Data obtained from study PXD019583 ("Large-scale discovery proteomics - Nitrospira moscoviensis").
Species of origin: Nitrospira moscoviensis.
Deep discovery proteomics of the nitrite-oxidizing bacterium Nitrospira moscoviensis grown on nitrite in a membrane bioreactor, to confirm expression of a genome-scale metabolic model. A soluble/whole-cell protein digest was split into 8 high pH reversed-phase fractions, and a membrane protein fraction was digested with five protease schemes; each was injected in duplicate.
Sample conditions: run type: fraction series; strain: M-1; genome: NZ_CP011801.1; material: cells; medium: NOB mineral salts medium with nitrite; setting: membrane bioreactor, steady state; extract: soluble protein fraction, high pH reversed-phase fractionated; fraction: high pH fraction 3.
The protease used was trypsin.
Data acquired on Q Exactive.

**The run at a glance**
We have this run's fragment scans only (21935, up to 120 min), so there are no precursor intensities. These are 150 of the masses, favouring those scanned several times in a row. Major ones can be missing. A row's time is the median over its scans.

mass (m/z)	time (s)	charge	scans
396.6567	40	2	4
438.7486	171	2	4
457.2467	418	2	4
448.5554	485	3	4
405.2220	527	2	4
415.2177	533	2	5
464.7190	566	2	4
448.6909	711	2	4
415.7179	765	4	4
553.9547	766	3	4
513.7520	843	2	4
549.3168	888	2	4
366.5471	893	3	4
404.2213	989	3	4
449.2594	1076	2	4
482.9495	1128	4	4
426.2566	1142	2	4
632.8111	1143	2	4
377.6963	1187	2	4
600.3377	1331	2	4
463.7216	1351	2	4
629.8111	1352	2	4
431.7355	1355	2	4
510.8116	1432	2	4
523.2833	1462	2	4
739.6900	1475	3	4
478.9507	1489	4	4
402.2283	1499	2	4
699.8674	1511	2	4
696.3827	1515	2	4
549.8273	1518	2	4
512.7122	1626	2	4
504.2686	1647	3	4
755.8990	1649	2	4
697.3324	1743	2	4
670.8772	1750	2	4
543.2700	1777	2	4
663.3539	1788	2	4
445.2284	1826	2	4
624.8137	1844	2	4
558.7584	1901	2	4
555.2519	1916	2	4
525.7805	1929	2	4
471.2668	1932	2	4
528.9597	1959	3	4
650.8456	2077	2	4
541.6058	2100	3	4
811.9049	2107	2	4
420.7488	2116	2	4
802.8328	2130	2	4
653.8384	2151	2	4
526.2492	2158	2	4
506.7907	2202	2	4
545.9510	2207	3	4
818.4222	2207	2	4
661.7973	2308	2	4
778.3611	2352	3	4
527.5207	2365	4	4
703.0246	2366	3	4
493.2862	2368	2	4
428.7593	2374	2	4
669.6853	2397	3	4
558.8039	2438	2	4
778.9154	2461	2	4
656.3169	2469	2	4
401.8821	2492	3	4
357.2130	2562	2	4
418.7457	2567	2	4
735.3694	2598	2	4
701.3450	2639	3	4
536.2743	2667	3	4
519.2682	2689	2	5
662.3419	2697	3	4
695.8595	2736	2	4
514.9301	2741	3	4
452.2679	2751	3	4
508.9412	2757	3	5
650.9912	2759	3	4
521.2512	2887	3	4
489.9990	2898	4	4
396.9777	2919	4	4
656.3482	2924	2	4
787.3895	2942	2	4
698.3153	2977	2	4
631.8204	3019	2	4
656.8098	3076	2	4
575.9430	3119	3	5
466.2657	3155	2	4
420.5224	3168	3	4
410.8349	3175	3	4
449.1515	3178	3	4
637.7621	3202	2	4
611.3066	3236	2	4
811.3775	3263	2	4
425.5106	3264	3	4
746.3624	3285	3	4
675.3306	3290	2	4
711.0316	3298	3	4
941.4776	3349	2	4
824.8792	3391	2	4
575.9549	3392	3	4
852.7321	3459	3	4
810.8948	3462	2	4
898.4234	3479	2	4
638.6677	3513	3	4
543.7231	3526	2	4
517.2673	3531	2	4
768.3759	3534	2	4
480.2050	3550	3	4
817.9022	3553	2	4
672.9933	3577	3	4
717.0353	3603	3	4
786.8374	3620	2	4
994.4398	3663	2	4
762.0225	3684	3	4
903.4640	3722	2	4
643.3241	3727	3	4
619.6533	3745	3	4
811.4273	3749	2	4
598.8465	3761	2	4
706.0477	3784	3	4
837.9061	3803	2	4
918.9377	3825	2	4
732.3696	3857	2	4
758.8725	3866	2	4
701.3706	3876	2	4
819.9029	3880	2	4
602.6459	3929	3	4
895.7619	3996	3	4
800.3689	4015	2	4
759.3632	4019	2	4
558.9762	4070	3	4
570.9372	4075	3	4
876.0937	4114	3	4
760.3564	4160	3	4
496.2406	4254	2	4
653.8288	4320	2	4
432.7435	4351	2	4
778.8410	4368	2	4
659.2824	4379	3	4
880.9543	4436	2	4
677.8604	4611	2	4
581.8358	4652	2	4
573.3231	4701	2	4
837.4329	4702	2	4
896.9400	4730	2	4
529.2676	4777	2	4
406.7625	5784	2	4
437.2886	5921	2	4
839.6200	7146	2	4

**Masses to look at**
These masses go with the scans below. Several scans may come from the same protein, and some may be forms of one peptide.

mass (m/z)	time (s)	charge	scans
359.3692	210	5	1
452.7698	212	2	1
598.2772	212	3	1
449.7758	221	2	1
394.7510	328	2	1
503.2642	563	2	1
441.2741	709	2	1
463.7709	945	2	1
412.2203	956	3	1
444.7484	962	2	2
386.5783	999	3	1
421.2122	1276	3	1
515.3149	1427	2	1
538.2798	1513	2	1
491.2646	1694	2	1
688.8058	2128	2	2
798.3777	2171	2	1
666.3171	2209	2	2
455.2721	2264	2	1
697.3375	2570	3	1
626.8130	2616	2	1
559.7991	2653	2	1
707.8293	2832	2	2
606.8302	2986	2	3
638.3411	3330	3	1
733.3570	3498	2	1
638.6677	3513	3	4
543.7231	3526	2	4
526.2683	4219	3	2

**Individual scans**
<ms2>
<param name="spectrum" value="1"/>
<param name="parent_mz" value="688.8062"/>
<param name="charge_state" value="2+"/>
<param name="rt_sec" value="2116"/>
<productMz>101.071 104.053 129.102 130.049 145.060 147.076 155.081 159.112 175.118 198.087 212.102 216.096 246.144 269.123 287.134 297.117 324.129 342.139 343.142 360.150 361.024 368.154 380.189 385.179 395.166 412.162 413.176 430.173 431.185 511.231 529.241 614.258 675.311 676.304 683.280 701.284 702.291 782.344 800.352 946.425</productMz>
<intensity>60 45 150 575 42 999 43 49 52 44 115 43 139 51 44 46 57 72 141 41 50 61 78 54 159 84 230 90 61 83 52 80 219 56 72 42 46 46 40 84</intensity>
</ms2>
Sequence: GSGSAAPSSPGGMSVQ (confidence 0.90)
Ions assigned:
immonium Q: 101.071
immonium M: 104.053
y1-NH3: 130.049
b2: 145.060
y1: 147.076
internal PG: 155.081
internal GSA-H2O: 198.087
internal PGG: 212.102
internal GSA: 216.096
y2: 246.144
internal GSAA: 287.134
b5-H2O: 342.139
internal PGGM: 343.142
b5: 360.150
b6-H2O: 413.176
internal PGGMS: 430.173
b6: 431.185
internal PGGMSV: 529.241
y7: 675.311
y10: 946.425

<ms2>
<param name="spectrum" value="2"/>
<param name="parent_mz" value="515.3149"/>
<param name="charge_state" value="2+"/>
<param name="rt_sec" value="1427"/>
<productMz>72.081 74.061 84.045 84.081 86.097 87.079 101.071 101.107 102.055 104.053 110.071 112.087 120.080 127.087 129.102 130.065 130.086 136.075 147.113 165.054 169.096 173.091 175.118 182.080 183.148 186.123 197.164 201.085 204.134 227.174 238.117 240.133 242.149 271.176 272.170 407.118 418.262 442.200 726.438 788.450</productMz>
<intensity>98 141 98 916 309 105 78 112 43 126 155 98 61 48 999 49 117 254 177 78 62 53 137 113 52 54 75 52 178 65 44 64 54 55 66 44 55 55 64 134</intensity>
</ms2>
Sequence: KLLQETLGK (confidence 0.99)
Ions assigned:
immonium T: 74.061
immonium E-H2O: 84.045
immonium K-NH3: 84.081
immonium L/I: 86.097
immonium Q: 101.071
a1: 101.107
immonium E: 102.055
y1-H2O: 129.102
y1-NH3: 130.086
y1: 147.113
y2-H2O: 186.123
y2: 204.134
y4: 418.262
y7: 788.450

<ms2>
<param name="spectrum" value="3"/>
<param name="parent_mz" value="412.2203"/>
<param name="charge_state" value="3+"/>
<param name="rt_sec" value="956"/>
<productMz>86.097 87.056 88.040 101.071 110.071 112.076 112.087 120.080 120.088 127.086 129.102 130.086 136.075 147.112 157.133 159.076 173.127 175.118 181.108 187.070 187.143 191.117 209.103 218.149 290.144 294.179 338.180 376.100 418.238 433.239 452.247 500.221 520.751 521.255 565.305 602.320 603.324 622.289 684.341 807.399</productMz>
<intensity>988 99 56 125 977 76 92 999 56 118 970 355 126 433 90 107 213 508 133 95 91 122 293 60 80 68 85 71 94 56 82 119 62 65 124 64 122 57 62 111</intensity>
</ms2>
Sequence: KDALNQFKDR (confidence 0.99)
Ions assigned:
immonium L/I: 86.097
immonium N: 87.056
immonium D: 88.040
immonium Q: 101.071
immonium R-NH3: 112.087
immonium F: 120.080
y1: 175.118
y2: 290.144
y5-H2O^2: 338.180
y3: 418.238
y4: 565.305
y6: 807.399

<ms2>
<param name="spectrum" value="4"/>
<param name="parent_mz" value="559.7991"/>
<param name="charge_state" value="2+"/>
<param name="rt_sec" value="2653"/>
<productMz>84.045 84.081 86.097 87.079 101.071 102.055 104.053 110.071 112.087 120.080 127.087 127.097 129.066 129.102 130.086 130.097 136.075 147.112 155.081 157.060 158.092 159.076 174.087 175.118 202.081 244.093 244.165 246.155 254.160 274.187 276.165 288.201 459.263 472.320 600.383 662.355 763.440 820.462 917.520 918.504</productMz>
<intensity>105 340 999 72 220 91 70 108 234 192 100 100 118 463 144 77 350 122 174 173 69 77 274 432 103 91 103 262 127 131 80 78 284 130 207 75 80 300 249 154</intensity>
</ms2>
Sequence: NSPGYQALLR (confidence 0.99)
Ions assigned:
immonium Q-NH3: 84.045
immonium L/I: 86.097
immonium Q: 101.071
immonium R-NH3: 112.087
internal PG-CO: 127.087
immonium Y: 136.075
internal PG: 155.081
y1-NH3: 158.092
a2: 174.087
y1: 175.118
b2: 202.081
y2: 288.201
y8^2: 459.263
y4: 472.320
y5: 600.383
y6: 763.440
y7: 820.462
y8: 917.520

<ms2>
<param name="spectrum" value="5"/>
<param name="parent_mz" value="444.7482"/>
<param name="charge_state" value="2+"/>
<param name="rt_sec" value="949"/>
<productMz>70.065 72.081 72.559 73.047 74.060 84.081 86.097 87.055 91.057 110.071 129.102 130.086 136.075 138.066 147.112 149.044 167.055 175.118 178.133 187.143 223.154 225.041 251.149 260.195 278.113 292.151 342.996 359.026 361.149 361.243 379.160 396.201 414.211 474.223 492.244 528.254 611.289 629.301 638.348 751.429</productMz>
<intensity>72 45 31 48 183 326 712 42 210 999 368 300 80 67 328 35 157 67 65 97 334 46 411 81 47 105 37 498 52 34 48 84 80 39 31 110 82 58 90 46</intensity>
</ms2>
Sequence: HLYNTLK (confidence 0.99)
Ions assigned:
immonium T: 74.060
immonium K-NH3: 84.081
immonium L/I: 86.097
immonium N: 87.055
immonium H: 110.071
y1-H2O: 129.102
y1-NH3: 130.086
immonium Y: 136.075
y1: 147.112
a2: 223.154
b2: 251.149
y2: 260.195
internal YN: 278.113
internal YNT-H2O: 361.149
y3: 361.243
internal YNT: 379.160
b3-H2O: 396.201
b3: 414.211
internal LYNT: 492.244
b4: 528.254
b5-H2O: 611.289
b5: 629.301
y5: 638.348
y6: 751.429

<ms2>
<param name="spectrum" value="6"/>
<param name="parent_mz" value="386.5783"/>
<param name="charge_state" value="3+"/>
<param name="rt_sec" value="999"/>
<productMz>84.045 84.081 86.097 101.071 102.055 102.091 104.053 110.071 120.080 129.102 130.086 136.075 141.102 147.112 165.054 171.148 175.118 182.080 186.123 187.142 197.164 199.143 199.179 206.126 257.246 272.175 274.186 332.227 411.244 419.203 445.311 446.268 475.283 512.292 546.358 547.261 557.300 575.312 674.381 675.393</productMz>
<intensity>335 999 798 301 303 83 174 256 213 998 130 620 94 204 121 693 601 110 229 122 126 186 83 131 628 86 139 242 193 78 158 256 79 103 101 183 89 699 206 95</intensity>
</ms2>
Relative to scan 2, this peptide measures about 128.10 Da heavier. Shared peaks include that scan's y1. Shifted by that mass: that scan's y2 to 332.227 (y3 here), y4 to 546.358 (y5 here).
Sequence: KLLQETLGKK (confidence 0.99)
Ions assigned:
immonium E-H2O: 84.045
immonium K-NH3: 84.081
immonium L/I: 86.097
immonium Q: 101.071
immonium E: 102.055
y1-H2O: 129.102
y1-NH3: 130.086
y1: 147.112
y3: 332.227
y4: 445.311
y5: 546.358
y6: 675.393

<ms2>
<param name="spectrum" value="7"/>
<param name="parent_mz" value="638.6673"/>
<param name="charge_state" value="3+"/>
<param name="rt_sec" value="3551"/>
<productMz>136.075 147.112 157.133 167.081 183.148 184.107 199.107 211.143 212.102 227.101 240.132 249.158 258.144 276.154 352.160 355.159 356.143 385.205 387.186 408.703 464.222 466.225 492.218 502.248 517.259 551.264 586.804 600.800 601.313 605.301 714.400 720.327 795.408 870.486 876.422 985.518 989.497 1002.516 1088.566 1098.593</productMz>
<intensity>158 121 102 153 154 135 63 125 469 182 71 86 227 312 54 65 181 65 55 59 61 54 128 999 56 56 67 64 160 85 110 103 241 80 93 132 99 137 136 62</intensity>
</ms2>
Sequence: LPNPGEAHIN[Deamidated]GVIVPEEK (confidence 0.99)
Ions assigned:
y1: 147.112
a2: 183.148
internal PN-CO: 184.107
internal PE-CO: 199.107
b2: 211.143
internal PN: 212.102
internal PE: 227.101
y2-H2O: 258.144
y2: 276.154
internal PGEA: 355.159
internal PEE: 356.143
internal IN[Deamidated]GV: 385.205
y3-H2O: 387.186
b8^2: 408.703
internal PGEAH: 492.218
y4: 502.248
b11^2: 551.264
b12^2: 600.800
y5: 601.313
internal PGEAHI: 605.301
y6: 714.400
y15^2: 795.408
y8: 870.486
y9: 985.518
y10: 1098.593

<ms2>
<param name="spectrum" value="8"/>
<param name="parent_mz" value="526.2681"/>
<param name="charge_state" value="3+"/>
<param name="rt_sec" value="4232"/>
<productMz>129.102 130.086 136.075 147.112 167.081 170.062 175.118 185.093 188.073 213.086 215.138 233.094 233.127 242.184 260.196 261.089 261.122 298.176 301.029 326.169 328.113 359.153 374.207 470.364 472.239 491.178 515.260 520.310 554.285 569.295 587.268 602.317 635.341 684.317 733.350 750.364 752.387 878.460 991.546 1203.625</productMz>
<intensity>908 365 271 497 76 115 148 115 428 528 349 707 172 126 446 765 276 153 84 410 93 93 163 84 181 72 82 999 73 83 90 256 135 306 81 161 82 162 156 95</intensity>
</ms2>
Sequence: MELPDLKDDPYLK (confidence 0.99)
Ions assigned:
y1-H2O: 129.102
y1-NH3: 130.086
immonium Y: 136.075
y1: 147.112
internal PD-CO: 185.093
internal PD: 213.086
a2: 233.094
internal PY-CO: 233.127
y2-H2O: 242.184
y2: 260.196
b2: 261.089
internal PY: 261.122
internal LPD: 326.169
internal DDP: 328.113
internal KDD: 359.153
internal PYL: 374.207
internal DLKD: 472.239
internal DDPY: 491.178
y4: 520.310
internal PDLKD: 569.295
y10^2: 602.317
y5: 635.341
internal PDLKDD: 684.317
y6: 750.364
y7: 878.460
y8: 991.546
y10: 1203.625

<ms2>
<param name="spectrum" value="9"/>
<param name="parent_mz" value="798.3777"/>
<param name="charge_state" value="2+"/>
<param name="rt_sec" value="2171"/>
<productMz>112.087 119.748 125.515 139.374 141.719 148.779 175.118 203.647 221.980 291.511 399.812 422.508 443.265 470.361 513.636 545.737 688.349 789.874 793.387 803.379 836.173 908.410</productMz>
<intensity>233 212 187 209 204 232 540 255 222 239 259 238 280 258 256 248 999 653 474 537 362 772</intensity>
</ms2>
Sequence: RVGYTTDDWQAGAR (confidence 0.60)
Ions assigned:
immonium R-NH3: 112.087
y1: 175.118
y6: 688.349
p-NH3^2: 789.874
b7: 793.387
y7: 803.379
b8: 908.410

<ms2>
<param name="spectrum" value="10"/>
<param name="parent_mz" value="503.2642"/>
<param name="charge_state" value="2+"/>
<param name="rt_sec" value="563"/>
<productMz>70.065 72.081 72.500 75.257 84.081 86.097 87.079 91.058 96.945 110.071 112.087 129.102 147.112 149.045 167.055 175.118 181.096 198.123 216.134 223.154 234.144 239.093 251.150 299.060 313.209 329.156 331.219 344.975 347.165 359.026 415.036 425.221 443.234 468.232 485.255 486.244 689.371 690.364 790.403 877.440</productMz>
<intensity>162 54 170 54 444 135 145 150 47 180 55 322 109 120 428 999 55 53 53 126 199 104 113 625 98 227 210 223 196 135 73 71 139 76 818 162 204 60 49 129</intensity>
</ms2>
Sequence: KAAQEM[Oxidation]RR (confidence 0.45)
Ions assigned:
immonium K-NH3: 84.081
immonium R-NH3: 112.087
y1: 175.118
y2-H2O: 313.209
b6-H2O^2: 329.156
y2: 331.219
y7: 877.440

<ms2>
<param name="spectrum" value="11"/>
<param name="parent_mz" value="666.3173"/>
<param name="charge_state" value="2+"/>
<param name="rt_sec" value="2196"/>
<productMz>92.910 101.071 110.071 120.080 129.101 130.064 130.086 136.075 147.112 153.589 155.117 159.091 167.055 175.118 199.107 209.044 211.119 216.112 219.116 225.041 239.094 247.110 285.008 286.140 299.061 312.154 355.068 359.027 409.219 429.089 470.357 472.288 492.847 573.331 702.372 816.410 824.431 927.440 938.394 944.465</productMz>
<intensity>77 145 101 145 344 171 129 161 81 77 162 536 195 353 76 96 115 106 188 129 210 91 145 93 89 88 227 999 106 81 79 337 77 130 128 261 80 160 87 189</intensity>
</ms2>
Sequence: GSGWQNETPTVR (confidence 0.99)
Ions assigned:
immonium Q: 101.071
immonium W: 159.091
y1: 175.118
y4: 472.288
y5: 573.331
y6: 702.372
y7: 816.410
y8-NH3: 927.440
y8: 944.465

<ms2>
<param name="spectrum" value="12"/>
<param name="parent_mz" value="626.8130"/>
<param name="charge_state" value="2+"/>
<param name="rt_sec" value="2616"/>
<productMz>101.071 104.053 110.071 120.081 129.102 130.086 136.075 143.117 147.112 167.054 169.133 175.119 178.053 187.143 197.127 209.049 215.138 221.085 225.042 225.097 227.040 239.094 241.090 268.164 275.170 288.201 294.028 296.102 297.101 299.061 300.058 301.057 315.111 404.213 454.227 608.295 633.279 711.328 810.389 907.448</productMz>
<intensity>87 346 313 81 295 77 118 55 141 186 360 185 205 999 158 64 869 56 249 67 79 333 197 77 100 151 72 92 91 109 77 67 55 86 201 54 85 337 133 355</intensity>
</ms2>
Sequence: TLMPVGSYEAGK (confidence 0.99)
Ions assigned:
immonium M: 104.053
y1-H2O: 129.102
y1-NH3: 130.086
immonium Y: 136.075
y1: 147.112
a2: 187.143
b2-H2O: 197.127
b2: 215.138
y3: 275.170
y4: 404.213
y9^2: 454.227
y7: 711.328
y8: 810.389
y9: 907.448

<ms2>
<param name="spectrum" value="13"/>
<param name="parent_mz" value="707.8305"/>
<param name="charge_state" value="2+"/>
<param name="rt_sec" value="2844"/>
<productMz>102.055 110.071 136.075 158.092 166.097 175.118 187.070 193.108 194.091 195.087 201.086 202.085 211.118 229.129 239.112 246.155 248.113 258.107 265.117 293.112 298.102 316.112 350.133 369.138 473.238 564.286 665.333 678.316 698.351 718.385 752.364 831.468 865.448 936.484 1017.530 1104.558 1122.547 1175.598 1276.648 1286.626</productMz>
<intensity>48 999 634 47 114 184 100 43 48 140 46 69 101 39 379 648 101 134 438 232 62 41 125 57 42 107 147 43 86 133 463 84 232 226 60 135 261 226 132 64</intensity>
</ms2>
Sequence: YEGEALSTGFNAR (confidence 0.99)
Ions assigned:
immonium E: 102.055
immonium Y: 136.075
y1-NH3: 158.092
y1: 175.118
internal EG: 187.070
internal EA: 201.086
y2-NH3: 229.129
y2: 246.155
internal GEA: 258.107
a2: 265.117
b2: 293.112
internal EGE-H2O: 298.102
internal EGE: 316.112
b3: 350.133
y5: 564.286
y6: 665.333
y7: 752.364
y8: 865.448
y9: 936.484
y11: 1122.547
Likely co-fragmented peptide: HTASGELPLFDAR (2+, m/z 707.36): b2 239.112, y6 718.385, y7 831.468, y9 1017.530, y10 1104.558, y11 1175.598, y12 1276.648

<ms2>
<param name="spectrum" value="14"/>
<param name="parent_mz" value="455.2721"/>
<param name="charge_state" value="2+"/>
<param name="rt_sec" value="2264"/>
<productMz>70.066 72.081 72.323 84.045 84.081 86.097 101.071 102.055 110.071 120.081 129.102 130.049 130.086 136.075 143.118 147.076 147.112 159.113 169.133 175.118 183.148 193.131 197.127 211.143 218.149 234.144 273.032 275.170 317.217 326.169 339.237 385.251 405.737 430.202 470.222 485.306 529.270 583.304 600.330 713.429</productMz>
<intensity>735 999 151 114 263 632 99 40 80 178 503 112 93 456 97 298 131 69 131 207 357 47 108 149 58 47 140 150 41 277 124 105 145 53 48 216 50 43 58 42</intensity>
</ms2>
Sequence: VPIDPLKQ (confidence 0.99)
Ions assigned:
immonium P: 70.066
immonium V: 72.081
immonium Q-NH3: 84.045
immonium K-NH3: 84.081
immonium L/I: 86.097
immonium Q: 101.071
y1-NH3: 130.049
y1: 147.076
a2: 169.133
internal PI-CO: 183.148
b2: 197.127
internal PI: 211.143
y2: 275.170
internal PID: 326.169
internal PLK: 339.237
y7^2: 405.737
y4: 485.306
y5-NH3: 583.304
y5: 600.330

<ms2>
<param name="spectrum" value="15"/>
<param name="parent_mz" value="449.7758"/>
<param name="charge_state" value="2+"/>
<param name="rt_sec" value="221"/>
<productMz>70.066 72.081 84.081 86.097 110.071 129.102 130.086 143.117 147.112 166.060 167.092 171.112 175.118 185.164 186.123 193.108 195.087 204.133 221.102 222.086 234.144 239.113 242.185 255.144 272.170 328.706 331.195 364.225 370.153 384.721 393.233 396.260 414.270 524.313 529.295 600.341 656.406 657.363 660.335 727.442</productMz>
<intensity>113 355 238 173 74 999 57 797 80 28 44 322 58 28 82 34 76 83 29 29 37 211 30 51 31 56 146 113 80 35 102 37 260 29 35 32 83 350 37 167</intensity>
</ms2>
Sequence: LKGTVQPR (confidence 0.90)
Ions assigned:
immonium P: 70.066
immonium V: 72.081
immonium K-NH3: 84.081
immonium L/I: 86.097
y1: 175.118
b2: 242.185
y2-NH3: 255.144
y2: 272.170
y7-NH3^2: 384.721
y7^2: 393.233
y5: 600.341
y6: 657.363

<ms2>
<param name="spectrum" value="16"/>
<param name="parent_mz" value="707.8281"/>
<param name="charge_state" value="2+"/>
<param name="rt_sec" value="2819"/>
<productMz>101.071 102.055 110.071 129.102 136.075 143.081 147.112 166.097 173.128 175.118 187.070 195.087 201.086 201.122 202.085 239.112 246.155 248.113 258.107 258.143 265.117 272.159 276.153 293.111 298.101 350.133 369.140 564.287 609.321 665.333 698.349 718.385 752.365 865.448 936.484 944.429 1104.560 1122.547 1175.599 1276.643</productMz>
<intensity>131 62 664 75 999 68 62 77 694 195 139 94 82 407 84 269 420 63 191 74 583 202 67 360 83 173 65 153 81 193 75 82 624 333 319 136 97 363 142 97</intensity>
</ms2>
The same precursor as scan 13 and at about the same time. Recurring here: that scan's y1, y2, y5, y6, y7, y8, y9 and y11.
Sequence: YEGEALSTGFNAR (confidence 0.99)
Ions assigned:
immonium E: 102.055
immonium Y: 136.075
internal LS-CO: 173.128
y1: 175.118
internal EG: 187.070
internal EA: 201.086
internal LS: 201.122
y2: 246.155
internal GEA: 258.107
a2: 265.117
internal ALS: 272.159
b2: 293.111
b3: 350.133
y5: 564.287
y6: 665.333
y7: 752.365
y8: 865.448
y9: 936.484
y11: 1122.547
Likely co-fragmented peptide: HTASGELPLFDAR (2+, m/z 707.36): b2 239.112, y6 718.385, y10 1104.560, y11 1175.599, y12 1276.643

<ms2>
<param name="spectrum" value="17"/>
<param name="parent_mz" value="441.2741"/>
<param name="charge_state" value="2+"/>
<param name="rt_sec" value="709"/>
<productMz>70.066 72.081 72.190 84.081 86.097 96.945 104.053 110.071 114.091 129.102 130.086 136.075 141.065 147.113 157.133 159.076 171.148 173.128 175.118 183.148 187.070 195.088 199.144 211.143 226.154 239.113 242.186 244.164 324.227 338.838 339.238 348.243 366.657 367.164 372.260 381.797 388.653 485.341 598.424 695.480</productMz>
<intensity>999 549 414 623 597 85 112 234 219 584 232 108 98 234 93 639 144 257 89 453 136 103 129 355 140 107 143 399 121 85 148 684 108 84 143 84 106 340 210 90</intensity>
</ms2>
Sequence: DAPLIKPK (confidence 0.99)
Ions assigned:
immonium P: 70.066
immonium K-NH3: 84.081
immonium L/I: 86.097
y1-H2O: 129.102
y1-NH3: 130.086
y1: 147.113
a2: 159.076
internal PL-CO: 183.148
b2: 187.070
internal PL: 211.143
y2-H2O: 226.154
internal IK: 242.186
y2: 244.164
internal PLI: 324.227
internal IKP: 339.238
y6^2: 348.243
y3: 372.260
y4: 485.341
y5: 598.424
y6: 695.480

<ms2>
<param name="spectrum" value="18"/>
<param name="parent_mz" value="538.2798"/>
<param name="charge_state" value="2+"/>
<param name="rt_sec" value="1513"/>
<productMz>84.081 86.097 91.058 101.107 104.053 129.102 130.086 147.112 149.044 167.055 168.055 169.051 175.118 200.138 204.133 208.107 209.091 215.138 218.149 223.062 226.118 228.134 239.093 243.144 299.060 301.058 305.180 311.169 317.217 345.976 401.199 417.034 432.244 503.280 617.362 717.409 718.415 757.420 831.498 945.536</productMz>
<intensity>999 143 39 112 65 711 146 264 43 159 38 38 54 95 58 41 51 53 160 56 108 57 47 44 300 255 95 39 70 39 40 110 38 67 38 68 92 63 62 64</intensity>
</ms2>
Sequence: QAMNNLVTGK (confidence 0.90)
Ions assigned:
immonium K-NH3: 84.081
immonium L/I: 86.097
immonium K: 101.107
immonium M: 104.053
y1-H2O: 129.102
y1-NH3: 130.086
y1: 147.112
y2: 204.133
y3: 305.180
Likely co-fragmented peptide: KNITIADVAK (2+, m/z 536.82): y2 218.149, b2 243.144, y3 317.217, y4 432.244, y5 503.280, y7 717.409

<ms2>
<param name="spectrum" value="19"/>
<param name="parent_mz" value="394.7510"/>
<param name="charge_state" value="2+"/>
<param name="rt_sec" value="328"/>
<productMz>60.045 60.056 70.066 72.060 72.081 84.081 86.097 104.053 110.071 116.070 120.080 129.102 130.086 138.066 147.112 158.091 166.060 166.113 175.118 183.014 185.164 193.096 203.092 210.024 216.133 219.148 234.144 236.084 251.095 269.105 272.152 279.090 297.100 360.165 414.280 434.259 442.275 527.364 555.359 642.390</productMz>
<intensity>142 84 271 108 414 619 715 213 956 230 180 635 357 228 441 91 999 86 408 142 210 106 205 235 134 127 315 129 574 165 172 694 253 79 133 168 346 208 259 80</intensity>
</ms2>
Sequence: RVSVLSK (confidence 0.65); alternatively TARLISK (confidence 0.30)
Ions assigned for the leading candidate:
immonium S: 60.045
immonium V: 72.081
immonium K-NH3: 84.081
immonium L/I: 86.097
y1-H2O: 129.102
y1-NH3: 130.086
y1: 147.112
y2-H2O: 216.133
y2: 234.144
a4: 414.280
b4: 442.275
a5: 527.364
b5: 555.359
b6: 642.390

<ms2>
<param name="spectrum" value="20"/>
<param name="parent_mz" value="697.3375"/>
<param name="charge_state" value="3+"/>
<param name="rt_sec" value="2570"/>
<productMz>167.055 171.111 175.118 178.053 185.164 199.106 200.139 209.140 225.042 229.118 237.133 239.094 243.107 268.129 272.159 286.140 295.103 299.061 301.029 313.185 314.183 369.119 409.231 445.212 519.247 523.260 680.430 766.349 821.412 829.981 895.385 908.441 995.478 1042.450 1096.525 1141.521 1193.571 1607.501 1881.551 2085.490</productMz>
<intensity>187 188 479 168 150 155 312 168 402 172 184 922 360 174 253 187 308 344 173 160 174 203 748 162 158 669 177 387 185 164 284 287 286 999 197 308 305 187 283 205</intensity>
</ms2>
Sequence: AKNQVEAAHVFEQDSNFR (confidence 0.90)
Ions assigned:
y1: 175.118
b2: 200.139
b3: 314.183
y4: 523.260
y6: 766.349
y7: 895.385
y8: 1042.450
y9: 1141.521

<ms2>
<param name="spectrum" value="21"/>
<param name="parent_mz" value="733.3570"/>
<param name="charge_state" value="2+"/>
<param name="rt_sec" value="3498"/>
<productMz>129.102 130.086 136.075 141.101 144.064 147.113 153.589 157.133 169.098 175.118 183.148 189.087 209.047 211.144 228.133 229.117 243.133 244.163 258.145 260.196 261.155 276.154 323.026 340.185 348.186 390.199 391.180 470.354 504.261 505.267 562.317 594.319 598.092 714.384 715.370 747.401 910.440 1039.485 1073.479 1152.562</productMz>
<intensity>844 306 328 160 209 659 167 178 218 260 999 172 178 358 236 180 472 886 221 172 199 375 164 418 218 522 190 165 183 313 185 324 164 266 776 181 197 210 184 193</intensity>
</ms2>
Sequence: DTPLEYANTISNK (confidence 0.99)
Ions assigned:
y1-H2O: 129.102
y1-NH3: 130.086
immonium Y: 136.075
y1: 147.113
a2: 189.087
y2: 261.155
y3: 348.186
y5: 562.317
y7: 747.401

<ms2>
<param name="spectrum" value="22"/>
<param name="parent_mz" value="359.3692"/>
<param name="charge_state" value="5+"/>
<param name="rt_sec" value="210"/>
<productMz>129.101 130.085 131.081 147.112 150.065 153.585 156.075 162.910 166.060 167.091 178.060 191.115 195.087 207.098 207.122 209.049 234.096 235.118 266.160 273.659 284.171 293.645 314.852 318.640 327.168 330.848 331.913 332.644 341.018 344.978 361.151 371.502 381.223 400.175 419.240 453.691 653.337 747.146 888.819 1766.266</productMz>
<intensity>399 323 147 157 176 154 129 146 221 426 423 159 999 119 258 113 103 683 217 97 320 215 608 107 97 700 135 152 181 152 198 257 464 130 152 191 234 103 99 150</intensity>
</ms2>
Sequence: GHGTSSHGANPHGTNPHK (confidence 0.90)
Ions assigned:
y1-H2O: 129.101
y1-NH3: 130.085
y1: 147.112
a2: 167.091
y3^2: 191.115
b2: 195.087
b3-H2O: 234.096
y2-H2O: 266.160
y2: 284.171
y6^2: 327.168
b7^2: 332.644
b8^2: 361.151
y3: 381.223
b10^2: 453.691
y6: 653.337

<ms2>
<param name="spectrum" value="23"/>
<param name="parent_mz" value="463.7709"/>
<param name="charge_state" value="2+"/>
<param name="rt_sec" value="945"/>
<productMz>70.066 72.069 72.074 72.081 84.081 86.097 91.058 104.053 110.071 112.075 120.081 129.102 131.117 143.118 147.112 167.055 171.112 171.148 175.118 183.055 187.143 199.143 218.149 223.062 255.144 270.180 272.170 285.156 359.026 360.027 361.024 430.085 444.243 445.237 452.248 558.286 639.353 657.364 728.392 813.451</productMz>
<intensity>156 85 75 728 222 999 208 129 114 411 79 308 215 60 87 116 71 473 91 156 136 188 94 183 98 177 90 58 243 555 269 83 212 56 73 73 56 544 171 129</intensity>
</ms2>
Compared with scan 15, the neutral mass is about 27.99 Da heavier. Shared peaks include scan 15's y1, y2 and y6. Shifted by that mass: that scan's b2 to 270.180.
Sequence: LK[Formyl]GTVQPR (confidence 0.75); alternatively VVAVNPEAK (confidence 0.15)
Ions assigned for the leading candidate:
immonium P: 70.066
immonium V: 72.081
immonium L/I: 86.097
y1: 175.118
y2-NH3: 255.144
b2: 270.180
y2: 272.170
y6-H2O: 639.353
y6: 657.364
y7: 813.451

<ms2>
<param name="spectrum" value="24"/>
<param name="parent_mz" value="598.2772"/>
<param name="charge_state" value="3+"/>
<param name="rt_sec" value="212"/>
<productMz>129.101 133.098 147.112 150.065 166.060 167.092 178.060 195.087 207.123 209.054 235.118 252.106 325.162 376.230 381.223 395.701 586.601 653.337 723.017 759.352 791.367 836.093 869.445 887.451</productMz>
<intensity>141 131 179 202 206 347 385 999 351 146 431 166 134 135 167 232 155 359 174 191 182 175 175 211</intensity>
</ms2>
Same neutral mass as scan 22, in a different charge state and at about the same time. The peaks in common include that scan's b2, y1, y3 and y6.
Sequence: GHGTSSHGANPHGTNPHK (confidence 0.90)
Ions assigned:
y1-H2O: 129.101
y1: 147.112
a2: 167.092
b2: 195.087
internal PH-CO: 207.123
internal PH: 235.118
b3: 252.106
y3: 381.223
y7^2: 395.701
y6: 653.337
y16-NH3^2: 791.367
y8-H2O: 869.445
y8: 887.451

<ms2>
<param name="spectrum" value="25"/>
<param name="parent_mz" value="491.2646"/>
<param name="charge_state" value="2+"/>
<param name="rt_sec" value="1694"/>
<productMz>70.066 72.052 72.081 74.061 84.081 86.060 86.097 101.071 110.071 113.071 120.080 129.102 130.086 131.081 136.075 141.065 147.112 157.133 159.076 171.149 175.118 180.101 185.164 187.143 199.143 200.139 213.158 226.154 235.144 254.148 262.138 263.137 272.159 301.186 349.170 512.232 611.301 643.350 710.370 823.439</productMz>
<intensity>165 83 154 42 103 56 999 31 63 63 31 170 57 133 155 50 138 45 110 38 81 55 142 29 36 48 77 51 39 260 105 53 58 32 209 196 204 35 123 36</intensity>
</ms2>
Sequence: GTLVVYSDK (confidence 0.99)
Ions assigned:
immonium V: 72.081
immonium T: 74.061
immonium K-NH3: 84.081
immonium L/I: 86.097
y1-H2O: 129.102
y1-NH3: 130.086
a2: 131.081
immonium Y: 136.075
b2-H2O: 141.065
y1: 147.112
b2: 159.076
internal VV-CO: 171.149
internal LV-CO: 185.164
internal VV: 199.143
internal LV: 213.158
internal VY-CO: 235.144
b3-H2O: 254.148
y2: 262.138
internal VY: 263.137
b3: 272.159
y3: 349.170
y4: 512.232
y5: 611.301
y6: 710.370

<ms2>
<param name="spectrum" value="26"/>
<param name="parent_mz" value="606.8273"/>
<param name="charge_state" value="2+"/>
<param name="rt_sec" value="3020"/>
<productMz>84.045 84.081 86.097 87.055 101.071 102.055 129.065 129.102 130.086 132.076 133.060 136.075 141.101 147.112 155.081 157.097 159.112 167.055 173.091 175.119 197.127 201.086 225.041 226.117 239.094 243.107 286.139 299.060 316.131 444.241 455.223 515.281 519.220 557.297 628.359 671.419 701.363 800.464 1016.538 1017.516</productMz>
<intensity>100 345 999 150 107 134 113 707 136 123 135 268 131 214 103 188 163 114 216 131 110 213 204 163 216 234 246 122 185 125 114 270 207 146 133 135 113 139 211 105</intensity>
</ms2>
Sequence: VPSEEALAQLR (confidence 0.99)
Ions assigned:
immonium E-H2O: 84.045
immonium L/I: 86.097
immonium Q: 101.071
immonium E: 102.055
y1: 175.119
b2: 197.127
y10^2: 557.297
y6: 671.419
y7: 800.464
y9: 1016.538

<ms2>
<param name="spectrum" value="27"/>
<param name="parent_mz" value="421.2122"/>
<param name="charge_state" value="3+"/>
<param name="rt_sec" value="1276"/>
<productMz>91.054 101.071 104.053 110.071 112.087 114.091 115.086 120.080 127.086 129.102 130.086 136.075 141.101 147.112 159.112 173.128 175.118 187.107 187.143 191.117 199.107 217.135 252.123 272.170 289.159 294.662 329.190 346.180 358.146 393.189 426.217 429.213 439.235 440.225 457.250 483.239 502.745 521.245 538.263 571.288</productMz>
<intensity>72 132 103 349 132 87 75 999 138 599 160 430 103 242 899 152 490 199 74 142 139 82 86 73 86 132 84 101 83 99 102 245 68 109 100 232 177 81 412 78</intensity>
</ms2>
Sequence: SVAFGPDEQRR (confidence 0.99)
Ions assigned:
immonium Q: 101.071
immonium R-NH3: 112.087
immonium F: 120.080
a2: 159.112
y1: 175.118
b2: 187.107
y4^2: 294.662
y7^2: 429.213
y8^2: 502.745
y9^2: 538.263
y4-NH3: 571.288

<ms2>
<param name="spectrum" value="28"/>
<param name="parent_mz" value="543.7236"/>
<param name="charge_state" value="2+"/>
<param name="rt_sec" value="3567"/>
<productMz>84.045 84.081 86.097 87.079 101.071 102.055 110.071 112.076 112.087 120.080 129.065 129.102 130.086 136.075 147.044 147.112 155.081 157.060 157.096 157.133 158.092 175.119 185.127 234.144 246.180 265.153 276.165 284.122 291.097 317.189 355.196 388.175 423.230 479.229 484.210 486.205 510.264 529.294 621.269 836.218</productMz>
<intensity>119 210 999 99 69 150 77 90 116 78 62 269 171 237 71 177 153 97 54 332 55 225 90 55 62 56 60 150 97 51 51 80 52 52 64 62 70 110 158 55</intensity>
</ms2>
Sequence: not identified

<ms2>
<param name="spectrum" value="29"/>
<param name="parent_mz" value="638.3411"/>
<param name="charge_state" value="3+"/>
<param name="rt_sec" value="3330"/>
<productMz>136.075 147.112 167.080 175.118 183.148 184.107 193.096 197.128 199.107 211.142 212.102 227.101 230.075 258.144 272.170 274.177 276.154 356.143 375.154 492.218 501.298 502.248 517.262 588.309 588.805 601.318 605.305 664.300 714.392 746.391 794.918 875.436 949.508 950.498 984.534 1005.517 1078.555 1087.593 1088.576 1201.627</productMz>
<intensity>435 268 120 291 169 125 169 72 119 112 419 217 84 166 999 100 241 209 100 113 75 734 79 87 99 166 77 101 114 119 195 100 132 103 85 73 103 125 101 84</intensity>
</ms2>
Relative to scan 7, the neutral mass is about 0.98 Da lighter. Recurring here: that scan's b2, y1, y2, y4, y5 and y6. Moved by the same mass, divided by the ion's charge: that scan's y9 to 984.534, y15^2 to 794.918.
Sequence: LPNPGEAHINGVIVPEEK (confidence 0.99)
Ions assigned:
y1: 147.112
a2: 183.148
b2: 211.142
y2-H2O: 258.144
y2: 276.154
internal PEE: 356.143
internal PGEAH: 492.218
y4: 502.248
y5: 601.318
internal PGEAHI: 605.305
y6: 714.392
y14^2: 746.391
y15^2: 794.918
b17-NH3^2: 875.436
y9: 984.534

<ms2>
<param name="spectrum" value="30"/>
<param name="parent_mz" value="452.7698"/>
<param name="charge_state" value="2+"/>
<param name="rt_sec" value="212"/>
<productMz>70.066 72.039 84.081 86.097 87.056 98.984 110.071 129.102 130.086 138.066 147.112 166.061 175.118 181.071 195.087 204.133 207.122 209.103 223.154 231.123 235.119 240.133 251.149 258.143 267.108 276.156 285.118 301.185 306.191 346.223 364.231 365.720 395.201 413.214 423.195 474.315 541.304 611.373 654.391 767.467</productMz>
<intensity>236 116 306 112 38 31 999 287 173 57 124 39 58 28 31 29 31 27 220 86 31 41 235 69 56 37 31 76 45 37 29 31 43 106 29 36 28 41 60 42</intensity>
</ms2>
Sequence: HLLKHEK (confidence 0.99)
Ions assigned:
immonium K-NH3: 84.081
immonium L/I: 86.097
immonium H: 110.071
y1-H2O: 129.102
y1-NH3: 130.086
y1: 147.112
a2: 223.154
b2: 251.149
y2-H2O: 258.143
internal HE: 267.108
y2: 276.156
b5-H2O^2: 306.191
b3-H2O: 346.223
b3: 364.231
y3-H2O: 395.201
y3: 413.214
b4-H2O: 474.315
y4: 541.304
b5-H2O: 611.373
y5: 654.391
y6: 767.467

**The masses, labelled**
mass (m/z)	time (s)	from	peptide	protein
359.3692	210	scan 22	GHGTSSHGANPHGTNPHK	Periplasmic heavy metal sensor (A0A0K2GH25)
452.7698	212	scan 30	HLLKHEK	Periplasmic heavy metal sensor (A0A0K2GH25)
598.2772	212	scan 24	GHGTSSHGANPHGTNPHK	Periplasmic heavy metal sensor (A0A0K2GH25)
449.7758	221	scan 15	LKGTVQPR	porD
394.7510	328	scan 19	RVSVLSK (uncertain)	dnaN, if the peptide is right
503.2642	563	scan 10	KAAQEM[Oxidation]RR (only a guess)	dnaN, if the peptide is right
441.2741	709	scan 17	DAPLIKPK	Putative (Glutamate-ammonia-ligase) adenylyltransferase, subunit A (Modular protein) (A0A0K2GAU2)
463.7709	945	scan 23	LK[Formyl]GTVQPR (uncertain)	porD, if the peptide is right
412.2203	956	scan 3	KDALNQFKDR	Putative (Glutamate-ammonia-ligase) adenylyltransferase, subunit A (Modular protein) (A0A0K2GAU2)
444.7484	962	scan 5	HLYNTLK	porD
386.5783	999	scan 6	KLLQETLGKK	GYD family protein (A0A0K2G7B1)
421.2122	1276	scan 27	SVAFGPDEQRR	Putative (Glutamate-ammonia-ligase) adenylyltransferase, subunit A (Modular protein) (A0A0K2GAU2)
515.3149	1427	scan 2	KLLQETLGK	GYD family protein (A0A0K2G7B1)
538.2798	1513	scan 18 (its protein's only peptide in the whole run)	QAMNNLVTGK	Plasmid maintenance system antidote protein, XRE family (A0A0K2G891) (rests on one peptide)
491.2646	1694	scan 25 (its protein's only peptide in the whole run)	GTLVVYSDK	Organic solvent tolerance-like N-terminal domain-containing protein (A0A0K2G9X0) (rests on one peptide)
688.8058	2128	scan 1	GSGSAAPSSPGGMSVQ	Periplasmic heavy metal sensor (A0A0K2GH25)
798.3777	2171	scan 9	RVGYTTDDWQAGAR (uncertain)	Putative (Glutamate-ammonia-ligase) adenylyltransferase, subunit A (Modular protein) (A0A0K2GAU2), if the peptide is right
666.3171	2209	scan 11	GSGWQNETPTVR	Sulfatase-modifying factor enzyme-like domain-containing protein (A0A0K2GIZ1)
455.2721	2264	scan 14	VPIDPLKQ	Bacteriophage T5 Orf172 DNA-binding domain-containing protein (A0A0K2GCR8)
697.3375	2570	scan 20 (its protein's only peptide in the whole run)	AKNQVEAAHVFEQDSNFR	Putative Zn-dependent peptidase, M16 family (A0A0K2GHZ8) (rests on one peptide)
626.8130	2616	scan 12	TLMPVGSYEAGK	Sulfatase-modifying factor enzyme-like domain-containing protein (A0A0K2GIZ1)
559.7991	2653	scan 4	NSPGYQALLR	Bacteriophage T5 Orf172 DNA-binding domain-containing protein (A0A0K2GCR8)
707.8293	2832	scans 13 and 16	YEGEALSTGFNAR	dnaN
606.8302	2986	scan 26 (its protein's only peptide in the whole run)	VPSEEALAQLR	ymfC (rests on one peptide)
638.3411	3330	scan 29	LPNPGEAHINGVIVPEEK	porD
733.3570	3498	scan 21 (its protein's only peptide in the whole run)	DTPLEYANTISNK	Uncharacterized protein (A0A088NA15) (rests on one peptide)
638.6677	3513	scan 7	LPNPGEAHIN[Deamidated]GVIVPEEK	porD
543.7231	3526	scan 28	unknown	-
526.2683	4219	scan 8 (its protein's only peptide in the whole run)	MELPDLKDDPYLK	Transcriptional regulator, MarR family (A0A0K2G8K2) (rests on one peptide)

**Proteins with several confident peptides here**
- Scans 1, 22, 24 and 30: 3 peptides of Periplasmic heavy metal sensor (NITMOv2_3763, A0A0K2GH25). These scans cover residues 64-70 and 177-210 of its 210 residues.
- Scans 2 and 6: 2 peptides of GYD family protein (NITMOv2_0430, A0A0K2G7B1). These scans cover residues 92-101 of its 101 residues.
- Scans 3, 17 and 27: 3 peptides of Putative (Glutamate-ammonia-ligase) adenylyltransferase, subunit A (Modular protein) (NITMOv2_1289, A0A0K2GAU2). These scans cover residues 146-156, 367-374 and 395-404 of its 751 residues. Scan 9 may belong here too.
- Scans 4 and 14: 2 peptides of Bacteriophage T5 Orf172 DNA-binding domain-containing protein (NITMOv2_1970, A0A0K2GCR8). These scans cover residues 203-212 and 260-267 of its 267 residues.
- Scans 5, 7, 15 and 29: 3 peptides of Pyruvate:ferredoxin oxidoreductase delta subunit (PorD) (porD, A0A0K2G8I3). These scans cover residues 25-42, 82-88 and 194-201 of its 210 residues. Scan 23 may belong here too.
- Scans 11 and 12: 2 peptides of Sulfatase-modifying factor enzyme-like domain-containing protein (NITMOv2_4526, A0A0K2GIZ1). These scans cover residues 180-191 and 237-248 of its 275 residues.